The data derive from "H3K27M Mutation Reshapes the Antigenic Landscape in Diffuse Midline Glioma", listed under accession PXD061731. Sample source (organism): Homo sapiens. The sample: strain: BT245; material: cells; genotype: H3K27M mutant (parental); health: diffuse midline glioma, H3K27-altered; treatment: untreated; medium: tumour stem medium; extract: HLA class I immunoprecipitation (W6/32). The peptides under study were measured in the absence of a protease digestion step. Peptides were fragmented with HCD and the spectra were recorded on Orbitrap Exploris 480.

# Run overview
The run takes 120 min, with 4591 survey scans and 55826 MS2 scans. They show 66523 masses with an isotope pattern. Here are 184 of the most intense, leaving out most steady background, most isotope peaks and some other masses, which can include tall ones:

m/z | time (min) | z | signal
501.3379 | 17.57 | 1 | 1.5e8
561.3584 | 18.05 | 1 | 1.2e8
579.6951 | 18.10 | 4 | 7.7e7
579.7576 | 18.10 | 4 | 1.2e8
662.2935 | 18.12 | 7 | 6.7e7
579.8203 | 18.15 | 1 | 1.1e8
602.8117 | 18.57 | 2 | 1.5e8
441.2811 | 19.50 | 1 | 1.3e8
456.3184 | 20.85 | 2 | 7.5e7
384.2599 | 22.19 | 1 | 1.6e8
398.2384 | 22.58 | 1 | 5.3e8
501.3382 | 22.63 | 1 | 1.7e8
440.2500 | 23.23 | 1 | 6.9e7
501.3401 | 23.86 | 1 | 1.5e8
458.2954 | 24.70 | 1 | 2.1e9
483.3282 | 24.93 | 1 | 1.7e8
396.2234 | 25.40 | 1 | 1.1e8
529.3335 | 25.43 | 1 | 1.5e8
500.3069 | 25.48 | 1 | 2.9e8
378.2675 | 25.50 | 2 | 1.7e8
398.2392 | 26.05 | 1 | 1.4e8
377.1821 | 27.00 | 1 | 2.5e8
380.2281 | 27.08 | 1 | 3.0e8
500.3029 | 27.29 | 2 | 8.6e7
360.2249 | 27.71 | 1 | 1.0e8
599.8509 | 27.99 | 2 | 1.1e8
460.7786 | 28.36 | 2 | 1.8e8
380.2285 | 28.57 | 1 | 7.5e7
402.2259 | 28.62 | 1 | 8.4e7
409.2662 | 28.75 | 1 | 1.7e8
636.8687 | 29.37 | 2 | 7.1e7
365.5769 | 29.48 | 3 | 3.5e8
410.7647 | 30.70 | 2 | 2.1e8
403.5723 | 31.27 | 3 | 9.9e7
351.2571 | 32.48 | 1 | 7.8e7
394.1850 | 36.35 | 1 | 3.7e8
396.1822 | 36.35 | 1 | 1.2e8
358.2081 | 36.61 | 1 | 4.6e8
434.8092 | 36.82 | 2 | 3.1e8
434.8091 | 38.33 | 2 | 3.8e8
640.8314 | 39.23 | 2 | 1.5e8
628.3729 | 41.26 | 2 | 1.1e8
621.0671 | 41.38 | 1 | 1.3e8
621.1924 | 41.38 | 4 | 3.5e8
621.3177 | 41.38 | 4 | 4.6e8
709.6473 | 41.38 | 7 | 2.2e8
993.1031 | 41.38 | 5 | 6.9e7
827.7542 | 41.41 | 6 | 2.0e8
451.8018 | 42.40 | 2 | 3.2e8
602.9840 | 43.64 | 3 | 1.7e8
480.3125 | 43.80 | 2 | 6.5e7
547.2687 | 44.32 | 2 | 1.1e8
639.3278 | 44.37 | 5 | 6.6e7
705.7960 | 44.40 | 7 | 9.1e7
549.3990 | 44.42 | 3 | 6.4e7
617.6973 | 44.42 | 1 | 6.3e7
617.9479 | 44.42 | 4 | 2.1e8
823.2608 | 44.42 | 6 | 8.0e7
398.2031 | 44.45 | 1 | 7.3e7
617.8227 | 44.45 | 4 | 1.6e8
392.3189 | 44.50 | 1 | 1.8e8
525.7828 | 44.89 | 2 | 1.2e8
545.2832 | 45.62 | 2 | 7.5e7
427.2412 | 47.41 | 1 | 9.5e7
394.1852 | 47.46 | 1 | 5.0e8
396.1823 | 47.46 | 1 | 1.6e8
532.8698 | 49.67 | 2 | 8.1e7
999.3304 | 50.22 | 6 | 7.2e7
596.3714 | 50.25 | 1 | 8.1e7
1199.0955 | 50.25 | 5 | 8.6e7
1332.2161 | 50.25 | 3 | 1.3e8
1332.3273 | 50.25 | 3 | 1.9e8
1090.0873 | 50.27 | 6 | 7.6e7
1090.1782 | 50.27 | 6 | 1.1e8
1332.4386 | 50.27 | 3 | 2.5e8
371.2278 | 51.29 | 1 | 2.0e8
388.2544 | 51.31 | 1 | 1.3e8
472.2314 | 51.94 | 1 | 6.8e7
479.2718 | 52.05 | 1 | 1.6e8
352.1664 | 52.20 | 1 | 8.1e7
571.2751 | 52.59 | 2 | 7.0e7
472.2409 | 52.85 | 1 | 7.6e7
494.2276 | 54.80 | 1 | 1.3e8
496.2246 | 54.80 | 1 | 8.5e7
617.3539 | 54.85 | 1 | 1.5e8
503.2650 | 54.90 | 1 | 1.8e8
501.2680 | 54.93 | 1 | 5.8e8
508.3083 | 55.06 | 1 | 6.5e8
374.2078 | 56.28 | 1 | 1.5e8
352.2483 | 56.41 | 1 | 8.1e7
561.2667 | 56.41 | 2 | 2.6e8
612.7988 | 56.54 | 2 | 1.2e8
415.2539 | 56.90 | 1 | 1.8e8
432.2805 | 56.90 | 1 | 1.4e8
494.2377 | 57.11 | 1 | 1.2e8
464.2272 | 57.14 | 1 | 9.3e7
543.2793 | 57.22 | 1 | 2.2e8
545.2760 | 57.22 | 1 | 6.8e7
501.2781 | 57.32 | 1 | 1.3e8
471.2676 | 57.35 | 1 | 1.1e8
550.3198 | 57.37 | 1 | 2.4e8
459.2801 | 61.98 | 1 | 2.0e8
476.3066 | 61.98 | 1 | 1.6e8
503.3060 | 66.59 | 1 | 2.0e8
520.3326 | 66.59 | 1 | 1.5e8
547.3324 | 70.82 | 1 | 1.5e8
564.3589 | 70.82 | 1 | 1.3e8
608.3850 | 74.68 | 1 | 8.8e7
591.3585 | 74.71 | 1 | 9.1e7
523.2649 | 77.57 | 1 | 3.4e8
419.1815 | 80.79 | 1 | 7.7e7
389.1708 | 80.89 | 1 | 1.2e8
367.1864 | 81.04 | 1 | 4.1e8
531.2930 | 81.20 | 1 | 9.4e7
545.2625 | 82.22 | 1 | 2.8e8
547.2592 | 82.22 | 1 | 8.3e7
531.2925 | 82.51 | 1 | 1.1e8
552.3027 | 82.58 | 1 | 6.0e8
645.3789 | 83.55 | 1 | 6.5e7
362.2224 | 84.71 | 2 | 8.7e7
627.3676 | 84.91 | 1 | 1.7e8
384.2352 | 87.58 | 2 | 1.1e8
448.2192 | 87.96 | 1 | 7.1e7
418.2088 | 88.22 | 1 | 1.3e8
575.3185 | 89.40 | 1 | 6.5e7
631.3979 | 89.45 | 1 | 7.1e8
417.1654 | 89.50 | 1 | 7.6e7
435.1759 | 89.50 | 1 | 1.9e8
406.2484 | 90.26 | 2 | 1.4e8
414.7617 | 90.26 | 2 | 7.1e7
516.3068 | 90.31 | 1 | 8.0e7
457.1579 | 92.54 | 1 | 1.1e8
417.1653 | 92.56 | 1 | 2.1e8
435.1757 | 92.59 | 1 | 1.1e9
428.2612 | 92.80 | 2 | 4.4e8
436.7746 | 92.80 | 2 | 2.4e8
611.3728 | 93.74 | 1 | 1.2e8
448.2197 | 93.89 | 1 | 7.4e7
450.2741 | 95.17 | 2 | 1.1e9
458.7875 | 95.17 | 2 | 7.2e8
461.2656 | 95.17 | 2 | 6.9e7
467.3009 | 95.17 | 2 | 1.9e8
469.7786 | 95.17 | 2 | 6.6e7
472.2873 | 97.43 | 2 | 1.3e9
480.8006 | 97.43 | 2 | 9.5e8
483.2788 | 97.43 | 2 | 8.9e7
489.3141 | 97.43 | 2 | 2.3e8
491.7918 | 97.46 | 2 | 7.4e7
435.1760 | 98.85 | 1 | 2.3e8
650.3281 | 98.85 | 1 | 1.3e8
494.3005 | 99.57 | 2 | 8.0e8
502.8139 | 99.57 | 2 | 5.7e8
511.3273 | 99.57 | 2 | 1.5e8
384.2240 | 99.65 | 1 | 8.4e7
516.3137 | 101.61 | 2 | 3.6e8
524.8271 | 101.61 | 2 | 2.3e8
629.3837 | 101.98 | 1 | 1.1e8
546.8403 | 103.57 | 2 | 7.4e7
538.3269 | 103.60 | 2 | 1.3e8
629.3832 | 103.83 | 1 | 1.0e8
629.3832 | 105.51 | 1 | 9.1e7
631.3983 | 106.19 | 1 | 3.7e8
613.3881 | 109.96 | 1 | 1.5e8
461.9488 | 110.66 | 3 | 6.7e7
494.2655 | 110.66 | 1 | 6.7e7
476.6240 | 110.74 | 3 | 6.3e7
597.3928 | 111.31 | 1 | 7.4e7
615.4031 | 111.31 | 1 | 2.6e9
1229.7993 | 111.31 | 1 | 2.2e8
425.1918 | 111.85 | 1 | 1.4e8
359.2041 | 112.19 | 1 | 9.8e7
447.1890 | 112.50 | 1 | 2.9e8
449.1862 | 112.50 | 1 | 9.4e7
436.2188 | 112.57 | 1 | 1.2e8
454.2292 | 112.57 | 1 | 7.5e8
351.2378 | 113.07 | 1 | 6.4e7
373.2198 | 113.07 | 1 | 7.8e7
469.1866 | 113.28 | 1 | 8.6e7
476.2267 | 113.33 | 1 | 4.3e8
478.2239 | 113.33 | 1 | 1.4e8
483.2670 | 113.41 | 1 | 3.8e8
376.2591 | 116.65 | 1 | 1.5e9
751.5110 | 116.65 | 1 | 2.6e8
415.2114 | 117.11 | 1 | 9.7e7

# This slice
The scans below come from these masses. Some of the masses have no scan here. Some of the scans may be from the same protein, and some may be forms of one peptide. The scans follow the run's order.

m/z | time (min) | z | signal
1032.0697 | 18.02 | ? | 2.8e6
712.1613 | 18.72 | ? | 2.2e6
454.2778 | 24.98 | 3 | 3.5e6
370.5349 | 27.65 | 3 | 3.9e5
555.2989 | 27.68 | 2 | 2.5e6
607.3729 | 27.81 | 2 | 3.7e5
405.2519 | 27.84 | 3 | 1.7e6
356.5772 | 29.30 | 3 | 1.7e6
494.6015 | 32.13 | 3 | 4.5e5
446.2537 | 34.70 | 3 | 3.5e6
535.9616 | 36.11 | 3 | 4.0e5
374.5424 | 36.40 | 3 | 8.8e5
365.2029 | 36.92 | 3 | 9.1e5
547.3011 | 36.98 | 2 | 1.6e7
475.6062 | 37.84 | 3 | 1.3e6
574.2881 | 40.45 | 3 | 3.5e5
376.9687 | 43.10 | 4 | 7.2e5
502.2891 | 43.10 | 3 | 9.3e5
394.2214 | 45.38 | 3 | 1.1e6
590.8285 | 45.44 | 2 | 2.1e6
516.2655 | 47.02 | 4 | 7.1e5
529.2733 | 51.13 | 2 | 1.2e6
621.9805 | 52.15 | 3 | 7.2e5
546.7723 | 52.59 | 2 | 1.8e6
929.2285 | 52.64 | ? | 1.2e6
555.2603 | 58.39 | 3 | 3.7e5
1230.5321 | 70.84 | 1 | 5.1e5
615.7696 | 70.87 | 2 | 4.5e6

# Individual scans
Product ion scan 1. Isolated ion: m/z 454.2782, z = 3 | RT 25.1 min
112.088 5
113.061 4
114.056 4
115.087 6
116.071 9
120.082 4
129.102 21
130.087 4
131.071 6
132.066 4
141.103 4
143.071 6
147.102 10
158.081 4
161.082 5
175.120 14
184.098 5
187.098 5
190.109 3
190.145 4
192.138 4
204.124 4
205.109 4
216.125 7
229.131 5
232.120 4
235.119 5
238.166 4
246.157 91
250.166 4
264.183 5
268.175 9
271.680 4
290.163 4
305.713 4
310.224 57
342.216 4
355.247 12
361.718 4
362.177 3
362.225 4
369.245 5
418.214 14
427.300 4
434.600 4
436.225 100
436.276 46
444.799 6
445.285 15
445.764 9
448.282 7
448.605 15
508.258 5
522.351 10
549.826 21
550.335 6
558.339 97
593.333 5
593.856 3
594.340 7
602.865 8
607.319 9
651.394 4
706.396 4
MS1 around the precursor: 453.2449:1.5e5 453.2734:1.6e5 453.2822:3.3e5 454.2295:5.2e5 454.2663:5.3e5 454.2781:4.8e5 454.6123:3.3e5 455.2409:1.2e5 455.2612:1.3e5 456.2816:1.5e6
Matched peaks:
175.12,y1 +R
246.16,y2 +A
508.26,y4 +FD
607.32,y5 +V
706.40,y6 +V
602.87,y10^2
271.68,b4^2
558.34,b9^2
593.86,b10^2 +A
229.13,y2-17
594.34,y10-17^2
369.25,b6-17^2
549.83,b9-17^2
448.28,precursor-18^3
448.61,precursor-17^3
112.09,imm(R-17)
120.08,imm(F)
Proposed peptide: RTKRLVVFDAR
Estimated confidence: confident, 99%

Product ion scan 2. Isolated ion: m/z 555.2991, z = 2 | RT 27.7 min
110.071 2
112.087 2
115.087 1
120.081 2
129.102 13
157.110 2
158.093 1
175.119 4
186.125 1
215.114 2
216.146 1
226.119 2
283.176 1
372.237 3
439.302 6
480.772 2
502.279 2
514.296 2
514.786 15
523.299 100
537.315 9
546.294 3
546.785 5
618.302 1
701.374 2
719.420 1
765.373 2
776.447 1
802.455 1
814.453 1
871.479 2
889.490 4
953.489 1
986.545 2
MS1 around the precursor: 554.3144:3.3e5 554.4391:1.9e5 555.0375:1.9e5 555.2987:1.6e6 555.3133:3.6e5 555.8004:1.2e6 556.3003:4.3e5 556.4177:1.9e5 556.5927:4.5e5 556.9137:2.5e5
Matched peaks:
175.12,y1 +R
719.42,y6
953.49,y8 +SM[+15.9949]
618.30,b5
765.37,b6 +F
157.11,y1-18
158.09,y1-17
215.11,y2-17
802.46,y7-64
889.49,y8-64
701.37,b6-64
814.45,b7-64
871.48,b8-64
216.15,a2
523.30,precursor-64^2
546.29,precursor-18^2
546.79,precursor-17^2
112.09,imm(R-17)
120.08,imm(F)
Proposed peptide: RSM[+15.9949]VQFIGR
Estimated confidence: fairly confident, 90%

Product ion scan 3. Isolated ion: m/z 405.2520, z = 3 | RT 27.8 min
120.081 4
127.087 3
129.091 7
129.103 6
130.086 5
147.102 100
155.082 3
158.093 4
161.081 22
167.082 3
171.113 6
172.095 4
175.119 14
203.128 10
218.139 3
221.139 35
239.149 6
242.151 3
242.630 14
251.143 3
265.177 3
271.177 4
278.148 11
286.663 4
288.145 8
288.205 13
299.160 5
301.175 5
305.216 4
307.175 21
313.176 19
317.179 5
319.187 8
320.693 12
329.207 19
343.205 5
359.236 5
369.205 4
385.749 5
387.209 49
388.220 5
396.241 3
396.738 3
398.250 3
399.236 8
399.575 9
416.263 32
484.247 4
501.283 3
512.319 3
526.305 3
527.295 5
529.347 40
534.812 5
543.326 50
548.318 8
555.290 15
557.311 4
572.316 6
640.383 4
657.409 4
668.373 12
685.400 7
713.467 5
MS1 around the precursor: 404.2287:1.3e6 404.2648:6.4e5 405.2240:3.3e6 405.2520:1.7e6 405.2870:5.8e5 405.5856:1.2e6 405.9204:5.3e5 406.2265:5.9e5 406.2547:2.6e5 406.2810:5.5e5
Matched peaks:
175.12,y1 +R
288.21,y2 +L
416.26,y3 +Q
529.35,y4 +L
265.18,y4^2
713.47,y6 +AI
543.33,y9^2 +TRD
501.28,b4
251.14,b4^2
572.32,b5 +A
286.66,b5^2
685.40,b6 +I
343.21,b6^2
158.09,y1-17
271.18,y2-17
398.25,y3-18
399.24,y3-17
512.32,y4-17
534.81,y9-17^2
484.25,b4-17
242.63,b4-17^2
555.29,b5-17
278.15,b5-17^2
668.37,b6-17
657.41,a6
399.58,precursor-17^3
Proposed peptide: KTRDAILQLR
Estimated confidence: confident, 99%

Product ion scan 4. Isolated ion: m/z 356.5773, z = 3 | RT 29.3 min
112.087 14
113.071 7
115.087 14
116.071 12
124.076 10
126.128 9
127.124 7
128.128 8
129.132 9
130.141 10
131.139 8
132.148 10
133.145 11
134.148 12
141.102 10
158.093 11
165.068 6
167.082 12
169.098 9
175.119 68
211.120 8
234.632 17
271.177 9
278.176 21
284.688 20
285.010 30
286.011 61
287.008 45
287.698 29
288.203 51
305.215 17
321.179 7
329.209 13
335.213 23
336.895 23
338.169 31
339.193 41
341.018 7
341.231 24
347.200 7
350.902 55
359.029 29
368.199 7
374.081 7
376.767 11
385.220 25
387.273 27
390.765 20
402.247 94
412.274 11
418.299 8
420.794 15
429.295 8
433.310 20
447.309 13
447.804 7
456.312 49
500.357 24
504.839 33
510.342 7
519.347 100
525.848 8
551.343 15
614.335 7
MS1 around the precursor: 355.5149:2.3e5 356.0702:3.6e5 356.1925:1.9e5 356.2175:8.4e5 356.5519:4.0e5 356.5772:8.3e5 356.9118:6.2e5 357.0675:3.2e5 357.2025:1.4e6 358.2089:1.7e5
Matched peaks:
175.12,y1 +R
288.20,y2 +L
387.27,y3 +V
500.36,y4 +L
420.79,y7^2 +LAR
456.31,y8^2 +A
341.23,b3 +RAL
284.69,b5^2 +AR
390.77,b7^2 +LV
447.31,b8^2 +L
158.09,y1-17
271.18,y2-17
211.12,b2-17
551.34,b5-17
350.90,precursor-17^3
112.09,imm(R-17)
Proposed peptide: RALARLVLR
Estimated confidence: confident, 99%

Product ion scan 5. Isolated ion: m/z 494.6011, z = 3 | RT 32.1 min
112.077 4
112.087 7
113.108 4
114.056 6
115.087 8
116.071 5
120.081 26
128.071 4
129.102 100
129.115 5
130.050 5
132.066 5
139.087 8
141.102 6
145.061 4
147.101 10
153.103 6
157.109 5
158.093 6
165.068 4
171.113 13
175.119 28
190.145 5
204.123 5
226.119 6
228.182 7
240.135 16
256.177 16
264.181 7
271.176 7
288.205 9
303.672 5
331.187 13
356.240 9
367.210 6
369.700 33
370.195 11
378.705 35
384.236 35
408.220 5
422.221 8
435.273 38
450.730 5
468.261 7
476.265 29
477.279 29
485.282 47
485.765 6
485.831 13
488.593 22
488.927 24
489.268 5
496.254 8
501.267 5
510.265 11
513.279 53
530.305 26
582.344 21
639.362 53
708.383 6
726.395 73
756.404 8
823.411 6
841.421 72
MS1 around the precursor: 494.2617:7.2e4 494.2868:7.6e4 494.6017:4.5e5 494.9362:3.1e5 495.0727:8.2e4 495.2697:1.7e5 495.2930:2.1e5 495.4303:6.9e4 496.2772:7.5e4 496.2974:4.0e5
Matched peaks:
175.12,y1 +R
288.21,y2 +L
435.27,y3 +F
582.34,y4 +F
639.36,y5 +G
726.40,y6 +S
841.42,y7 +D
256.18,b2 +RV
384.24,b3 +Q
513.28,b4 +E
756.40,b6 +KD
378.71,b6^2
422.22,b7^2 +S
450.73,b8^2 +G
157.11,y1-18
158.09,y1-17
271.18,y2-17
708.38,y6-18
823.41,y7-18
120.08,b2-17^2
367.21,b3-17
496.25,b4-17
369.70,b6-18^2
370.20,b6-17^2
129.12,a1
228.18,a2
356.24,a3
485.28,a4
488.59,precursor-18^3
488.93,precursor-17^3
145.06,int(SG)
112.09,imm(R-17)
Proposed peptide: RVQEKDSGFFLR
Estimated confidence: confident, 99%

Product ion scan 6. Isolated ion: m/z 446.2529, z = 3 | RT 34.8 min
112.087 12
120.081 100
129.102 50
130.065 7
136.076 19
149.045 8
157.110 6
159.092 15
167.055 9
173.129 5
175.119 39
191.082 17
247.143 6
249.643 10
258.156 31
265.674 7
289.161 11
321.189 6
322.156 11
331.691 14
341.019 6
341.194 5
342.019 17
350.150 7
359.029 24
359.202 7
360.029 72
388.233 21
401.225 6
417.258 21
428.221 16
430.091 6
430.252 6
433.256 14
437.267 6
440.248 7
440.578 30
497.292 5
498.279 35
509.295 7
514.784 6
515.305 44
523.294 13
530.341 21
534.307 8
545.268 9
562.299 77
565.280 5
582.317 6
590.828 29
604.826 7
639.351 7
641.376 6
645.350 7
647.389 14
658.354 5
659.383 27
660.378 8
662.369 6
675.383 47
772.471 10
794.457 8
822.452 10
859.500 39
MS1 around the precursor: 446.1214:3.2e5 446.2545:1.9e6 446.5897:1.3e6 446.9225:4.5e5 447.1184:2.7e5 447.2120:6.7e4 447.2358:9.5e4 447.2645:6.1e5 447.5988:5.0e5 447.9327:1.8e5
Matched peaks:
175.12,y1 +R
515.31,y4 +PSR
258.16,y4^2
662.37,y5 +F
331.69,y5^2
388.23,y6^2 +I
509.30,y8^2 +IE
590.83,y9^2 +Y
433.26,b3 +RYI
562.30,b4 +E
675.38,b5 +I
822.45,b6 +F
157.11,y1-18
401.23,y3-17
497.29,y4-18
498.28,y4-17
249.64,y4-17^2
645.35,y5-17
582.32,y9-17^2
545.27,b4-17
658.35,b5-17
534.31,a4
647.39,a5
794.46,a6
440.25,precursor-18^3
440.58,precursor-17^3
341.19,int(PSR)
112.09,imm(R-17)
120.08,imm(F)
136.08,imm(Y)
Proposed peptide: RYIEIFPSRR
Estimated confidence: fairly confident, 90%

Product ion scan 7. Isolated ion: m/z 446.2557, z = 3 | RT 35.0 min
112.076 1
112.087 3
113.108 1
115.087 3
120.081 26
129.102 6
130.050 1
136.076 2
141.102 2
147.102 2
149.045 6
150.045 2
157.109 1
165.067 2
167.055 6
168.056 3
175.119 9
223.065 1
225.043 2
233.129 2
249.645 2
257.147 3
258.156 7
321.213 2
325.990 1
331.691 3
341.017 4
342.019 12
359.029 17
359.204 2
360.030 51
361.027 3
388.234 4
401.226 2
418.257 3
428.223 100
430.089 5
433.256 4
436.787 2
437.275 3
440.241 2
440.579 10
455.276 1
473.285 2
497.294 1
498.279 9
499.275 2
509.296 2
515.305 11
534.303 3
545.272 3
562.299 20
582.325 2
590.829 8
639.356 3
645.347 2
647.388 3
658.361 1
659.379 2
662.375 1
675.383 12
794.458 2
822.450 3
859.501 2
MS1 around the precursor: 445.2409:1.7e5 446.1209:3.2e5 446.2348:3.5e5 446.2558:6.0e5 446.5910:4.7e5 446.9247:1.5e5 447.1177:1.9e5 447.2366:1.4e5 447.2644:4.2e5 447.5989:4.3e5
The same precursor as scan 6 and at about the same time. Shared peaks include scan 6's y1, y4, y4^2, y5, y5^2, y6^2, y8^2 and y9^2.
Matched peaks:
175.12,y1 +R
418.26,y3 +SR
515.31,y4 +P
258.16,y4^2
662.38,y5 +F
331.69,y5^2
388.23,y6^2 +I
509.30,y8^2 +IE
590.83,y9^2 +Y
433.26,b3 +RYI
562.30,b4 +E
675.38,b5 +I
822.45,b6 +F
157.11,y1-18
401.23,y3-17
497.29,y4-18
498.28,y4-17
249.65,y4-17^2
645.35,y5-17
545.27,b4-17
658.36,b5-17
534.30,a4
647.39,a5
794.46,a6
440.58,precursor-17^3
112.09,imm(R-17)
120.08,imm(F)
136.08,imm(Y)
Proposed peptide: RYIEIFPSRR
Estimated confidence: confident, 99%

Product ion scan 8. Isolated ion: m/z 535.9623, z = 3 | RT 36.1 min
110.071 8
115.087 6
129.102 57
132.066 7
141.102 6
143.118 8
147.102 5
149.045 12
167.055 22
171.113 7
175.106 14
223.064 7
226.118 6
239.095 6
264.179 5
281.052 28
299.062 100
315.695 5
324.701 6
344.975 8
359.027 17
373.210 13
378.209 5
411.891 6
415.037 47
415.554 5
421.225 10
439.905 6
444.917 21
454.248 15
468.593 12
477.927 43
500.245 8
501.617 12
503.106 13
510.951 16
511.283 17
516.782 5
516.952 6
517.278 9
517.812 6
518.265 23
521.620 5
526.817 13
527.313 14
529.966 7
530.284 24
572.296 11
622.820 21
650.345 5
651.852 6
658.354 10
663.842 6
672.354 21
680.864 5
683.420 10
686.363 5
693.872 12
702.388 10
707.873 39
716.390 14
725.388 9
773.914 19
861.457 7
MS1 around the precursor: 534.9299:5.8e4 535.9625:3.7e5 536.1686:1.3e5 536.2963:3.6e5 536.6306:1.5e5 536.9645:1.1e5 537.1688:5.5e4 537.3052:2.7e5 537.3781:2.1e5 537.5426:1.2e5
Matched peaks: no assignments
Proposed peptide: no confident match

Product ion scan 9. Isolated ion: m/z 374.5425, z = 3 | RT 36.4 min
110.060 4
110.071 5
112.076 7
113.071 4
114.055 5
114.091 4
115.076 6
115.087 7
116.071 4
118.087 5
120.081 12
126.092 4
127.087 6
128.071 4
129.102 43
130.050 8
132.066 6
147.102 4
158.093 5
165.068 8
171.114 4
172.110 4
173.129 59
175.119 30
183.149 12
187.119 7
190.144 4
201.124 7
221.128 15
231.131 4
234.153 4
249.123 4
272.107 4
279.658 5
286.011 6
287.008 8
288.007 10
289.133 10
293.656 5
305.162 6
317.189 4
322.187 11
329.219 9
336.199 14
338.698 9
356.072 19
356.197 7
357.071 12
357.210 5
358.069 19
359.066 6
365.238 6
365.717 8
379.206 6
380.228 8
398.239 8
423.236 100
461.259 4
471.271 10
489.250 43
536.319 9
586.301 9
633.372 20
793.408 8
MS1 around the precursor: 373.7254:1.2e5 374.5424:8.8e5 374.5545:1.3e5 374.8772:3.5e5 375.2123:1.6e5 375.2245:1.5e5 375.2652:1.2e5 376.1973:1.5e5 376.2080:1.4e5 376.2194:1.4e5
Matched peaks:
175.12,y1 +R
322.19,y2 +F
423.24,y3 +T
536.32,y4 +I
633.37,y5 +P
317.19,y5^2
793.41,y6 +C[+57.0215]
461.26,y7^2 +K
201.12,b2 +SL
329.22,b3 +K
489.25,b4 +C[+57.0215]
586.30,b5 +P
293.66,b5^2
158.09,y1-17
305.16,y2-17
173.13,a2
221.13,int(TF-28)
249.12,int(TF)
289.13,int(KC[+57.0215])
120.08,imm(F)
Proposed peptide: SLKC[+57.0215]PITFR
Estimated confidence: confident, 99%

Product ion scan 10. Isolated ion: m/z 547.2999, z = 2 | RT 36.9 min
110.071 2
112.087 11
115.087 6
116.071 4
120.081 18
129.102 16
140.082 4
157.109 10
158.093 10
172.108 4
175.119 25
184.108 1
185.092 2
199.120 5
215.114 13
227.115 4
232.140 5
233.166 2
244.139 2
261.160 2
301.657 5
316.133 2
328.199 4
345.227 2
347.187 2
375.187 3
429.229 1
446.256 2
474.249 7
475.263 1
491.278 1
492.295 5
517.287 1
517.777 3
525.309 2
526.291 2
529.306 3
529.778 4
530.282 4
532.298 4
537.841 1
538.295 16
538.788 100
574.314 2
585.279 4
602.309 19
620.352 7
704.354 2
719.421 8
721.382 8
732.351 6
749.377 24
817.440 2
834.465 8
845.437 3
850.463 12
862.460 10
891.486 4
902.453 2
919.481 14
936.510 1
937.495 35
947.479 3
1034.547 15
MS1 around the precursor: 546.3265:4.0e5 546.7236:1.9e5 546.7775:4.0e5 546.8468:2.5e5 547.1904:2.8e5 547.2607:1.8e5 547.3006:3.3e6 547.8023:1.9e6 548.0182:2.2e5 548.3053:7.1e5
Relative to scan 2, the neutral mass is about 16.00 Da lighter. The peaks in common include scan 2's y1 and y6. Shifted by that mass: scan 2's b5 to 602.31, b6 to 749.38, y8 to 937.50.
Matched peaks:
175.12,y1 +R
232.14,y2 +G
345.23,y3 +I
492.30,y4 +F
620.35,y5 +Q
719.42,y6 +V
850.46,y7 +M
937.50,y8 +S
244.14,b2 +RS
474.25,b4 +MV
602.31,b5 +Q
301.66,b5^2
749.38,b6 +F
862.46,b7 +I
919.48,b8 +G
157.11,y1-18
158.09,y1-17
215.11,y2-17
328.20,y3-17
475.26,y4-17
227.12,b2-17
585.28,b5-17
732.35,b6-17
845.44,b7-17
902.45,b8-17
347.19,a3
446.26,a4
574.31,a5
721.38,a6
834.47,a7
891.49,a8
538.30,precursor-18^2
538.79,precursor-17^2
233.17,int(FI-28)
261.16,int(FI)
112.09,imm(R-17)
120.08,imm(F)
Proposed peptide: RSMVQFIGR
Estimated confidence: confident, 99%

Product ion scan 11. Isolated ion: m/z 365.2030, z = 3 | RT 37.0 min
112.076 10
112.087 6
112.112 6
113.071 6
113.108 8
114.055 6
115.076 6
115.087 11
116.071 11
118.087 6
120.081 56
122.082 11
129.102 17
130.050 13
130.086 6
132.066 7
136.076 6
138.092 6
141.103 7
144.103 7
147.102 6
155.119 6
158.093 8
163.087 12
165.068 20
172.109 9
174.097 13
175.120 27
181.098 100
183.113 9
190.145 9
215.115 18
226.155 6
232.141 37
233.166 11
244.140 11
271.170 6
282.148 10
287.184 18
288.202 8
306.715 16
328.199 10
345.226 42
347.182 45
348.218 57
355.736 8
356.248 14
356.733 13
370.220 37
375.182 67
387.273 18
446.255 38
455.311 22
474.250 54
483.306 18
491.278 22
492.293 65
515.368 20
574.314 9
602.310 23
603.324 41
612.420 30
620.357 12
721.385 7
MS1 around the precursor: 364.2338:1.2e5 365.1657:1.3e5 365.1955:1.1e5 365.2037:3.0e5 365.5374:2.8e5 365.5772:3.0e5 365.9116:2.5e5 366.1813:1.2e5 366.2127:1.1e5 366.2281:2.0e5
Same neutral mass as scan 10, in a different charge state and at about the same time. Recurring here: that scan's b2, b4, b5, y1, y2, y3, y4 and y5.
Matched peaks:
175.12,y1 +R
232.14,y2 +G
345.23,y3 +I
492.29,y4 +F
620.36,y5 +Q
244.14,b2 +RS
375.18,b3 +M
474.25,b4 +V
602.31,b5 +Q
158.09,y1-17
215.12,y2-17
328.20,y3-17
603.32,y5-17
347.18,a3
446.26,a4
574.31,a5
112.09,imm(R-17)
120.08,imm(F)
Proposed peptide: RSMVQFIGR
Estimated confidence: confident, 99%
Likely also present: RVNIPKVLR, charge 3, m/z 365.58; its peaks: y2 288.20, b3 370.22, y3 387.27, b4 483.31, y4 515.37, y5 612.42

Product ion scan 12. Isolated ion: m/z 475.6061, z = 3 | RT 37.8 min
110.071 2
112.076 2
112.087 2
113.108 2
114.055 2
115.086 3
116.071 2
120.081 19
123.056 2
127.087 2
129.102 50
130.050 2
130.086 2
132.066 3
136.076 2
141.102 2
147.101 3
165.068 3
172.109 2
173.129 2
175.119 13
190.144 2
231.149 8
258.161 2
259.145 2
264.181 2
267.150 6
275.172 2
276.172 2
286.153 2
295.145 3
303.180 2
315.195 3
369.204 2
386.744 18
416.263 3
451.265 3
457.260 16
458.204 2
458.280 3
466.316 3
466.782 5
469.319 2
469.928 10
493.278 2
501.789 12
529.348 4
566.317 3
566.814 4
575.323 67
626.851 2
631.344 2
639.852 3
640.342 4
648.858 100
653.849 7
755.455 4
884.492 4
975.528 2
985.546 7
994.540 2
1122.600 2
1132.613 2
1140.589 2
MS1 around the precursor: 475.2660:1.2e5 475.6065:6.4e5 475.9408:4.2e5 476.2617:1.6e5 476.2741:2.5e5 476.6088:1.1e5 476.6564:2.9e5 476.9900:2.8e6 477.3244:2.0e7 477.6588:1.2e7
Matched peaks:
175.12,y1 +R
303.18,y2 +Q
416.26,y3 +L
529.35,y4 +L
386.74,y6^2 +SR
451.27,y7^2 +E
501.79,y8^2 +T
575.32,y9^2 +F
648.86,y10^2 +F
276.17,b2 +KF
286.15,y2-17
755.46,y6-17
884.49,y7-17
985.55,y8-17
493.28,y8-17^2
1132.61,y9-17
566.32,y9-18^2
566.81,y9-17^2
639.85,y10-18^2
640.34,y10-17^2
258.16,b2-18
259.15,b2-17
469.93,precursor-17^3
267.15,int(FF-28)
295.15,int(FF)
112.09,imm(R-17)
120.08,imm(F)
Proposed peptide: KFFTESRLLQR
Estimated confidence: confident, 99%

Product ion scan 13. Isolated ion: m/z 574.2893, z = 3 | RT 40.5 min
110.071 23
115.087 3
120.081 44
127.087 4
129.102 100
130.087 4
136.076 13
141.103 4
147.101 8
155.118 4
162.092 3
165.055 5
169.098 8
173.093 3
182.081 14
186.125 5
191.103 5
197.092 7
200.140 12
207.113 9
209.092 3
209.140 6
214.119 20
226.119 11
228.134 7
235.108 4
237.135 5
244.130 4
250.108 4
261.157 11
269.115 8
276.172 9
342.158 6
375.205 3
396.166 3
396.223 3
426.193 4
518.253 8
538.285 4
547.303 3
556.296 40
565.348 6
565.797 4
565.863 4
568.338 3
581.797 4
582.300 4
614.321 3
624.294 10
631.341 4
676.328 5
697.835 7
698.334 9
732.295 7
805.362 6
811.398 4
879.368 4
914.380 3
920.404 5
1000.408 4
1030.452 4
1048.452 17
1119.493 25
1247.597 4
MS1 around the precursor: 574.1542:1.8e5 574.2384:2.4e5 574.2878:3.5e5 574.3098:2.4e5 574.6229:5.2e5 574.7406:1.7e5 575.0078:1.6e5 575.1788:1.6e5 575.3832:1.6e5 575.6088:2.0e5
Matched peaks:
191.10,y2 +TA
676.33,y6
805.36,y7 +E
920.40,y8 +D
1048.45,y10 +GA
1119.49,y11 +A
1247.60,y12 +K
624.29,y12^2
697.84,y13^2 +F
811.40,y15^2 +NI
214.12,b2 +VN
173.09,y2-18
1030.45,y10-18
197.09,b2-17
186.13,a2
375.21,int(NIF)
120.08,imm(F)
698.33,y13^2 13C
Proposed peptide: VNIFKAGADEERAETA
Estimated confidence: confident, 99%

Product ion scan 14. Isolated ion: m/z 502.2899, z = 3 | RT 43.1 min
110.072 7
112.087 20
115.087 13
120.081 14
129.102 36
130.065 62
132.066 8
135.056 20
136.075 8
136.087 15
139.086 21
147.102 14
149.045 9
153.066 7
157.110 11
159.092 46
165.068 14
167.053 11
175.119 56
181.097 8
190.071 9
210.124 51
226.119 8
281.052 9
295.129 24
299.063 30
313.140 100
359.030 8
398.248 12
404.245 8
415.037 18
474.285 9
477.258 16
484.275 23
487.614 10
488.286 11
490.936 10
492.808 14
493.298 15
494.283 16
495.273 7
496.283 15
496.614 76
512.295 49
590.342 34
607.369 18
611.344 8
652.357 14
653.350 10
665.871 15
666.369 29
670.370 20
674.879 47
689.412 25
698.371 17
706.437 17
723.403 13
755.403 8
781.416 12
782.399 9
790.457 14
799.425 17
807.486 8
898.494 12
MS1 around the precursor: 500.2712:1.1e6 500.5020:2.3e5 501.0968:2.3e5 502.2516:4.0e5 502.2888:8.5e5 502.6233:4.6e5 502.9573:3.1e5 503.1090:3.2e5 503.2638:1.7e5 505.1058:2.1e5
Matched peaks:
175.12,y1 +R
494.28,y3 +YR
607.37,y4 +L
706.44,y5 +V
807.49,y6 +T
404.25,y6^2
674.88,y10^2
398.25,b3 +RQI
512.30,b4 +N
698.37,b5 +W
799.43,b6 +T
898.49,b7 +V
665.87,b10^2 +LYR
157.11,y1-18
477.26,y3-17
590.34,y4-17
689.41,y5-17
790.46,y6-17
488.29,y7-18^2
666.37,y10-17^2
495.27,b4-17
781.42,b6-18
782.40,b6-17
496.28,precursor-18^3
496.61,precursor-17^3
112.09,imm(R-17)
136.08,imm(Y)
159.09,imm(W)
Proposed peptide: RQINWTVLYRR
Estimated confidence: confident, 99%

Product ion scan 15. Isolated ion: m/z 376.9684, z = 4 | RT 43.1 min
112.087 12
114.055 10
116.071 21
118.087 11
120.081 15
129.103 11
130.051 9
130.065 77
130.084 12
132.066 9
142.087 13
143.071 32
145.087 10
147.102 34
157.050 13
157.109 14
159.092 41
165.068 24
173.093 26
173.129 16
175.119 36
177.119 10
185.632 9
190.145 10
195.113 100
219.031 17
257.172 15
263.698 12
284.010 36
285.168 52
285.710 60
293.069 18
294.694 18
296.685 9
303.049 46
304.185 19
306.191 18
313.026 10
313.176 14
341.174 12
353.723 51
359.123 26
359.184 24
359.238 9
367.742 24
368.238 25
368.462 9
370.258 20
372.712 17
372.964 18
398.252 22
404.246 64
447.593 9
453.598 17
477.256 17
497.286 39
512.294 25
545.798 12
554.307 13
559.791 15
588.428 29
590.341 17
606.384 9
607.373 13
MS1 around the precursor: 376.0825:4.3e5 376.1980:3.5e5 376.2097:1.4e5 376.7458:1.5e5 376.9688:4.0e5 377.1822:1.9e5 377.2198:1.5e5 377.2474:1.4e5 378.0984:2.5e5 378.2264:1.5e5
Same neutral mass as scan 14, in a different charge state and at about the same time. The peaks in common include scan 14's b3, b4, y1, y4 and y6^2.
Matched peaks:
175.12,y1 +R
607.37,y4 +LYR
304.19,y4^2
353.72,y5^2 +V
404.25,y6^2 +T
497.29,y7^2 +W
554.31,y8^2 +N
285.17,b2 +RQ
398.25,b3 +I
512.29,b4 +N
157.11,y1-18
477.26,y3-17
590.34,y4-17
545.80,y8-17^2
341.17,b5-17^2
257.17,a2
370.26,a3
372.71,precursor-17^4
112.09,imm(R-17)
159.09,imm(W)
372.96,precursor-17^4 13C
Proposed peptide: RQINWTVLYRR
Estimated confidence: confident, 99%

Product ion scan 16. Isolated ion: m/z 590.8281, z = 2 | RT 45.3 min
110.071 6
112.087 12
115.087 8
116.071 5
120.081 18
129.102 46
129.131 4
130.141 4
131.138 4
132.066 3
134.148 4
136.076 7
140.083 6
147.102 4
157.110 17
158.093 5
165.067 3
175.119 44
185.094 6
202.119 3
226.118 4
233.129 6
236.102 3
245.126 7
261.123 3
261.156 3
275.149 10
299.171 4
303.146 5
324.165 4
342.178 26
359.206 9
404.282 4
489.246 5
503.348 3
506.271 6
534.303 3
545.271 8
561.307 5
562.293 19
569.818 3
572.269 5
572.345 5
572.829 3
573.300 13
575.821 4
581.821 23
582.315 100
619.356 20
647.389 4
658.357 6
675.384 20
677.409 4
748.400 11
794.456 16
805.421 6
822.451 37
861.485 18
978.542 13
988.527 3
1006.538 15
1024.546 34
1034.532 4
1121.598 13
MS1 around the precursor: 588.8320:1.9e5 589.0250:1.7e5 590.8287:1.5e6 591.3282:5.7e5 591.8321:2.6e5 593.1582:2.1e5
Compared with scan 6, this peptide measures about 156.10 Da lighter. Recurring here: scan 6's b4, b5, b6 and y1. Moved by the same mass: scan 6's y4 to 359.21 (y3 here), y5 to 506.27 (y4 here).
Matched peaks:
175.12,y1 +R
359.21,y3 +PS
506.27,y4 +F
619.36,y5 +I
748.40,y6 +E
861.49,y7 +I
1024.55,y8 +Y
562.29,b4
675.38,b5 +I
822.45,b6 +F
1006.54,b8 +PS
157.11,y1-18
158.09,y1-17
245.13,y2-17
342.18,y3-17
489.25,y4-17
303.15,b2-17
545.27,b4-17
658.36,b5-17
805.42,b6-17
988.53,b8-18
534.30,a4
647.39,a5
794.46,a6
978.54,a8
581.82,precursor-18^2
582.32,precursor-17^2
185.09,int(PS)
112.09,imm(R-17)
120.08,imm(F)
136.08,imm(Y)
Proposed peptide: RYIEIFPSR
Estimated confidence: confident, 99%

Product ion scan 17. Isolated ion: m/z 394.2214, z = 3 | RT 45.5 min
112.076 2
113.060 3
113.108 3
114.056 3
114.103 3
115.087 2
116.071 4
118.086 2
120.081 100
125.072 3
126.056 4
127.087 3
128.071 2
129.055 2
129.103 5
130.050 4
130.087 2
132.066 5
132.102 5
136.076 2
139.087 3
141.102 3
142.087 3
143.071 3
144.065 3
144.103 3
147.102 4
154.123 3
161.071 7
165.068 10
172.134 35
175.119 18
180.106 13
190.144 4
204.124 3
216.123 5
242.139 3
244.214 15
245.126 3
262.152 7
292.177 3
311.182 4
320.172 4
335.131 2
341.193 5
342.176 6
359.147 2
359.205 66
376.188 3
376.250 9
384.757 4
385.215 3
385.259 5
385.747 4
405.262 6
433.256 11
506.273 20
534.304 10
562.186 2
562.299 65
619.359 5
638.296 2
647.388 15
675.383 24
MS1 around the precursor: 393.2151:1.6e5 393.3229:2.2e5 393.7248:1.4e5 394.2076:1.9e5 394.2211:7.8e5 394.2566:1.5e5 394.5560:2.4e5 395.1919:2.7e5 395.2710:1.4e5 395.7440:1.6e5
The same neutral mass as scan 16, at another charge and at about the same time. Recurring here: that scan's b4, b5, y1, y3, y4 and y5.
Matched peaks:
175.12,y1 +R
262.15,y2 +S
359.21,y3 +P
180.11,y3^2
506.27,y4 +F
619.36,y5 +I
320.17,b2 +RY
433.26,b3 +I
562.30,b4 +E
675.38,b5 +I
245.13,y2-17
341.19,y3-18
342.18,y3-17
292.18,a2
405.26,a3
534.30,a4
647.39,a5
120.08,imm(F)
136.08,imm(Y)
Proposed peptide: RYIEIFPSR
Estimated confidence: confident, 99%

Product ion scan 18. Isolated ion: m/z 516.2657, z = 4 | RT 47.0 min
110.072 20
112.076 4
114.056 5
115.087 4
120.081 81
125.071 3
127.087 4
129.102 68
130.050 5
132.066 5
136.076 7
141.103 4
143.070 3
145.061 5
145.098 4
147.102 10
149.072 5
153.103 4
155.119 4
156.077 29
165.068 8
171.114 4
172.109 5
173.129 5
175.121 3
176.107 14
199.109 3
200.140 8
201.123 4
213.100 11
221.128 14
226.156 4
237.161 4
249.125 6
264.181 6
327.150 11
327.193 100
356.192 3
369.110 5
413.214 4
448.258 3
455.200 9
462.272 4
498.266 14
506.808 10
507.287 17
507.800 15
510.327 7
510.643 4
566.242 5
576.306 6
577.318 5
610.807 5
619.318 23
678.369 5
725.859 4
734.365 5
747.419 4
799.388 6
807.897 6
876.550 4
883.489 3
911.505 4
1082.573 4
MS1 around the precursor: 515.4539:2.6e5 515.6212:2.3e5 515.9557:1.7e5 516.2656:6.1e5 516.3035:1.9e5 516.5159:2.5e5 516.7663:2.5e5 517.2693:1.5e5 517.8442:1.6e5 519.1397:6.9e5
Matched peaks:
156.08,y1 +H
213.10,y2 +G
455.20,y5 +GAN
619.32,y12^2
734.37,y14^2 +TE
807.90,y15^2 +F
249.13,b2 +FT
448.26,b4 +AK
413.21,b7^2 +FTE
566.24,y6-18
610.81,y12-17^2
725.86,y14-17^2
799.39,y15-17^2
577.32,b5-18
678.37,b6-18
221.13,a2
110.07,imm(H)
120.08,imm(F)
Proposed peptide: FTAKFTEPSRILSEGANGH
Estimated confidence: fairly confident, 90%

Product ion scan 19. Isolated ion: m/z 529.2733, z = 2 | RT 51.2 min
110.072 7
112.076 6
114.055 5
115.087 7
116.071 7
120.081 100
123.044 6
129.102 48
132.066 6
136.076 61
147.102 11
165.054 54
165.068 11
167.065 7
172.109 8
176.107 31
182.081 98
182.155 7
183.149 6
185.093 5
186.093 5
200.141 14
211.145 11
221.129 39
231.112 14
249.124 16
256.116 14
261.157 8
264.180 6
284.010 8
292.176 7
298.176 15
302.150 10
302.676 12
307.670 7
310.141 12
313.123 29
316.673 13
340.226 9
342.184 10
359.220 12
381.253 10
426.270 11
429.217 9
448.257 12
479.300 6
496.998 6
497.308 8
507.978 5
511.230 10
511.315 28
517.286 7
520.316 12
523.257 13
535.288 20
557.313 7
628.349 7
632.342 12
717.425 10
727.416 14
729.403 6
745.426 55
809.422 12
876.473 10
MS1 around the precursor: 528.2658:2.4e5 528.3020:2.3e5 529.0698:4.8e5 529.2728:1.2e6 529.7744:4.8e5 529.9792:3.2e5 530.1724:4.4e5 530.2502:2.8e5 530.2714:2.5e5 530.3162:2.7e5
Matched peaks:
182.08,y1 +Y
313.12,y2 +M
523.26,y4 +PL
809.42,y7 +AKS
249.12,b2 +FT
448.26,b4 +AK
535.29,b5 +S
632.34,b6 +P
316.67,b6^2
745.43,b7 +L
876.47,b8 +M
231.11,b2-18
302.15,b3-18
307.67,b6-18^2
727.42,b7-18
221.13,a2
717.43,a7
183.15,int(PL-28)
185.09,int(SP)
200.14,int(AK)
211.15,int(PL)
298.18,int(SPL)
342.18,int(PLM)
426.27,int(KSPL)
429.22,int(SPLM)
120.08,imm(F)
136.08,imm(Y)
Proposed peptide: FTAKSPLMY
Estimated confidence: confident, 99%

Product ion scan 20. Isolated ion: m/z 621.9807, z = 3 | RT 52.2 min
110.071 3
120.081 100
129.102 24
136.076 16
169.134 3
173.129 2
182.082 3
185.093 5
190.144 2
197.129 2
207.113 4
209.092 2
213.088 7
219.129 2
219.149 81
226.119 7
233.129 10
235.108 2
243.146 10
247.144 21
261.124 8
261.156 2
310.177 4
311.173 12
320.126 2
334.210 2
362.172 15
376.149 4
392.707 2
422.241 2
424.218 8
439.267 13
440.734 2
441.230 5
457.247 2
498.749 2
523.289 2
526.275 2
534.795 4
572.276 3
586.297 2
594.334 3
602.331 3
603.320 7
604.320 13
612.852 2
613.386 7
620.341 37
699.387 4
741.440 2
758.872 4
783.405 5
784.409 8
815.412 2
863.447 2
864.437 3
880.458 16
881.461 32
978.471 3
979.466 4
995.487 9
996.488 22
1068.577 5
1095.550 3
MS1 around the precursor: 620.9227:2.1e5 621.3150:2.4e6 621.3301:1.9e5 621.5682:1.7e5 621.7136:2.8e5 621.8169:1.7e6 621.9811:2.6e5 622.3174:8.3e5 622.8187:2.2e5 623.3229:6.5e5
Matched peaks:
261.16,y2 +KN
613.39,y5 +PVR
741.44,y6 +Q
1068.58,y9 +PTE
534.80,y9^2
758.87,y13^2
815.41,y14^2 +L
235.11,b2 +FS
243.15,y2-18
526.28,y9-17^2
207.11,a2
320.13,int(GFD)
120.08,imm(F)
Proposed peptide: FSLGFDEPTEQPVRKN
Estimated confidence: fairly confident, 90%
Likely also present: FVDPYPVNKY, charge 2, m/z 621.31; its peaks: y1 182.08, b2 247.14, y2 310.18, b3 362.17, y3 424.22, y4 523.29, y5 620.34, y6 783.41, y7 880.46, y8 995.49

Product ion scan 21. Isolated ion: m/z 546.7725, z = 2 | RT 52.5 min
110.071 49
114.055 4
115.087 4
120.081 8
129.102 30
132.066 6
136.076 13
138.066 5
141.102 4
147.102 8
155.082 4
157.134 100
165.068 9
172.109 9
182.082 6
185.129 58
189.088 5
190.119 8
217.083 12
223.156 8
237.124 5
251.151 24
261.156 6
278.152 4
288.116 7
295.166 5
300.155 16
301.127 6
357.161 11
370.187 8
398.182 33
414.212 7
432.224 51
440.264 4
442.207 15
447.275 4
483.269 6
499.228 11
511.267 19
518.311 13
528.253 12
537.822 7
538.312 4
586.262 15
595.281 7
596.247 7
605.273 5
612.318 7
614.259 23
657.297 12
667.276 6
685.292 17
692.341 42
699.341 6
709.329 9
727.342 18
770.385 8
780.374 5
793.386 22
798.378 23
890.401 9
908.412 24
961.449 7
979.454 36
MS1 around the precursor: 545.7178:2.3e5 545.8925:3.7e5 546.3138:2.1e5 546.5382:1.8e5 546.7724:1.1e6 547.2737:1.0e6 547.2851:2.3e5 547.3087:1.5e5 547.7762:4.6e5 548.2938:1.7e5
Matched peaks:
182.08,y1 +Y
295.17,y2 +L
432.22,y3 +H
692.34,y5 +PY
793.39,y6 +T
908.41,y7 +D
979.45,y8 +A
185.13,b2 +IA
300.16,b3 +D
798.38,b7
414.21,y3-18
890.40,y7-18
961.45,y8-18
780.37,b7-18
157.13,a2
770.39,a7
189.09,int(DT-28)
217.08,int(DT)
223.16,int(HL-28)
251.15,int(HL)
301.13,int(YH)
398.18,int(PYH)
499.23,int(TPYH)
511.27,int(PYHL)
110.07,imm(H)
136.08,imm(Y)
Proposed peptide: IADTPYHLY
Estimated confidence: confident, 99%

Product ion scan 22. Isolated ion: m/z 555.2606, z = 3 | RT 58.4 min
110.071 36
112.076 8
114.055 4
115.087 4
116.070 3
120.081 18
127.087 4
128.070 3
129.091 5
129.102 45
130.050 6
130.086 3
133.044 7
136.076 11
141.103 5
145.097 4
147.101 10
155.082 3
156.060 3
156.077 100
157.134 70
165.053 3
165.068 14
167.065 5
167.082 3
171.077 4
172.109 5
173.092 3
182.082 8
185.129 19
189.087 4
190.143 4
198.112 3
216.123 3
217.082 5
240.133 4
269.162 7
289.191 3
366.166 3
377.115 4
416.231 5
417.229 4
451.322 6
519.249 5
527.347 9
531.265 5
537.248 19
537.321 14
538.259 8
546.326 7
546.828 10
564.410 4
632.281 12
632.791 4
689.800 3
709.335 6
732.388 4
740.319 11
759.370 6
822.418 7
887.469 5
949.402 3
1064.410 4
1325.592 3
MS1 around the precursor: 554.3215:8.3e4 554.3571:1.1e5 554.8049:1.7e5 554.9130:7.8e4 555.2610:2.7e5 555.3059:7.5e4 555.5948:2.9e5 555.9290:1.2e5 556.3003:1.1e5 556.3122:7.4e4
Matched peaks:
156.08,y1 +H
269.16,y2 +L
416.23,y3 +F
531.27,y4 +D
759.37,y6 +DL
887.47,y7 +K
632.28,y10^2 +C[+57.0215]SE
689.80,y11^2 +D
740.32,y12^2 +T
185.13,b2 +AL
157.13,a2
189.09,int(TD-28)
217.08,int(TD)
377.12,int(TDC[+57.0215])
110.07,imm(H)
120.08,imm(F)
133.04,imm(C(cam))
Proposed peptide: ALTDC[+57.0215]SEKDLDFLH
Estimated confidence: confident, 99%

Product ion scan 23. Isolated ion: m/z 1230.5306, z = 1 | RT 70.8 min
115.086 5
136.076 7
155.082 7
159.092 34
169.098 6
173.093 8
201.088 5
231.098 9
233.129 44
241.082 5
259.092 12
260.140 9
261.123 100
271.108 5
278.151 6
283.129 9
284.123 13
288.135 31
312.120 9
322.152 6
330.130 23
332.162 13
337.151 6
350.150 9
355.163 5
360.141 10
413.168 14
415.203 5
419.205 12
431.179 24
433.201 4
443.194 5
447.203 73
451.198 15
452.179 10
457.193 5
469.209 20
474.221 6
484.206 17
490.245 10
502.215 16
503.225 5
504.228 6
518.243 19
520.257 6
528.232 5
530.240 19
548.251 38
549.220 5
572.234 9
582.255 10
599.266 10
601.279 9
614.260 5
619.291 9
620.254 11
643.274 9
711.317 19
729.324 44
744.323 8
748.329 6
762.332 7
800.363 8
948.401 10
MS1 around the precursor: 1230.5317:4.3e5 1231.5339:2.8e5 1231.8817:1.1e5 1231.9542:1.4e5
Matched peaks:
283.13,y2 +TY
469.21,y3 +W
729.32,y5 +PY
800.36,y6 +A
173.09,b2 +AT
431.18,b4 +EE
502.22,b5 +A
599.27,b6 +P
762.33,b7 +Y
451.20,y3-18
614.26,y4-18
711.32,y5-18
484.21,b5-18
744.32,b7-18
474.22,a5
312.12,int(EEA-18)
330.13,int(EEA)
332.16,int(APY)
360.14,int(TEE)
447.20,int(PYW)
518.24,int(APYW)
548.25,int(PYWT)
136.08,imm(Y)
159.09,imm(W)
Proposed peptide: ATEEAPYWTY
Estimated confidence: confident, 99%

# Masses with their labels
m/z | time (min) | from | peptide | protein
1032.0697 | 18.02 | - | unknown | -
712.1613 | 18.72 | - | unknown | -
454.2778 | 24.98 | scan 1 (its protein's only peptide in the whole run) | RTKRLVVFDAR | POLR2K (rests on one peptide)
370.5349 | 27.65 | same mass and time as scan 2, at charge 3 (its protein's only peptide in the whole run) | RSM[+15.9949]VQFIGR | MTCH2 (rests on one peptide)
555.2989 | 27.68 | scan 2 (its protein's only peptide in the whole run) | RSM[+15.9949]VQFIGR | MTCH2 (rests on one peptide)
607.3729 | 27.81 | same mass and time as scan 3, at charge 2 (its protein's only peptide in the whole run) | KTRDAILQLR | SLC25A51 (rests on one peptide)
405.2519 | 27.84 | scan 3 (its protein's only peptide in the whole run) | KTRDAILQLR | SLC25A51 (rests on one peptide)
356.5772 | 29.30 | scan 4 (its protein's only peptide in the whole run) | RALARLVLR | GPAA1 (rests on one peptide)
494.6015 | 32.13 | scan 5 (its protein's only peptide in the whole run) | RVQEKDSGFFLR | RLBP1 (rests on one peptide)
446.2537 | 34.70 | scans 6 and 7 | RYIEIFPSRR | GRSF1
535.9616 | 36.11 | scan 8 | unknown | -
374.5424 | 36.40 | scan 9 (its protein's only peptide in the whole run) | SLKC[+57.0215]PITFR | ZMIZ2 (or a close relative) (rests on one peptide)
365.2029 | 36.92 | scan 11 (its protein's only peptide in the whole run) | RSMVQFIGR | MTCH2 (rests on one peptide)
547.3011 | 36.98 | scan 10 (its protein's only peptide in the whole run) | RSMVQFIGR | MTCH2 (rests on one peptide)
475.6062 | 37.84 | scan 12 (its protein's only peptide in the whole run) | KFFTESRLLQR | SND1 (rests on one peptide)
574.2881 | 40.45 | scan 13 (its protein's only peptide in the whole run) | VNIFKAGADEERAETA | CCT2 (rests on one peptide)
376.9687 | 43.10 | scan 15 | RQINWTVLYRR | RPL24
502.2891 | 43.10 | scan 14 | RQINWTVLYRR | RPL24
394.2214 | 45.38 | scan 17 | RYIEIFPSR | GRSF1
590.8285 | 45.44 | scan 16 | RYIEIFPSR | GRSF1
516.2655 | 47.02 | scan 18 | FTAKFTEPSRILSEGANGH | JKAMP
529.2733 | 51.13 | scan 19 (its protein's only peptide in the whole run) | FTAKSPLMY | LANCL1 (rests on one peptide)
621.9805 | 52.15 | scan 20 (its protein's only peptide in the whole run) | FSLGFDEPTEQPVRKN | JPT1 (rests on one peptide)
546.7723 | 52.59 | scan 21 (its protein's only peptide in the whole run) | IADTPYHLY | PLLP (rests on one peptide)
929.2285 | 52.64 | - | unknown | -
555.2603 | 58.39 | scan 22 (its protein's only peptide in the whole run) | ALTDC[+57.0215]SEKDLDFLH | CASK (rests on one peptide)
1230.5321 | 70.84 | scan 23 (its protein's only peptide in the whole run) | ATEEAPYWTY | CHPT1 (rests on one peptide)
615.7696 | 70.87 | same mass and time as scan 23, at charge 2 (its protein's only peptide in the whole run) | ATEEAPYWTY | CHPT1 (rests on one peptide)

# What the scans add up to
- Scans 6, 7, 16 and 17: 2 peptides of G-rich sequence factor 1 (GRSF1, Q12849). These scans cover residues 317-326 of its 480 residues.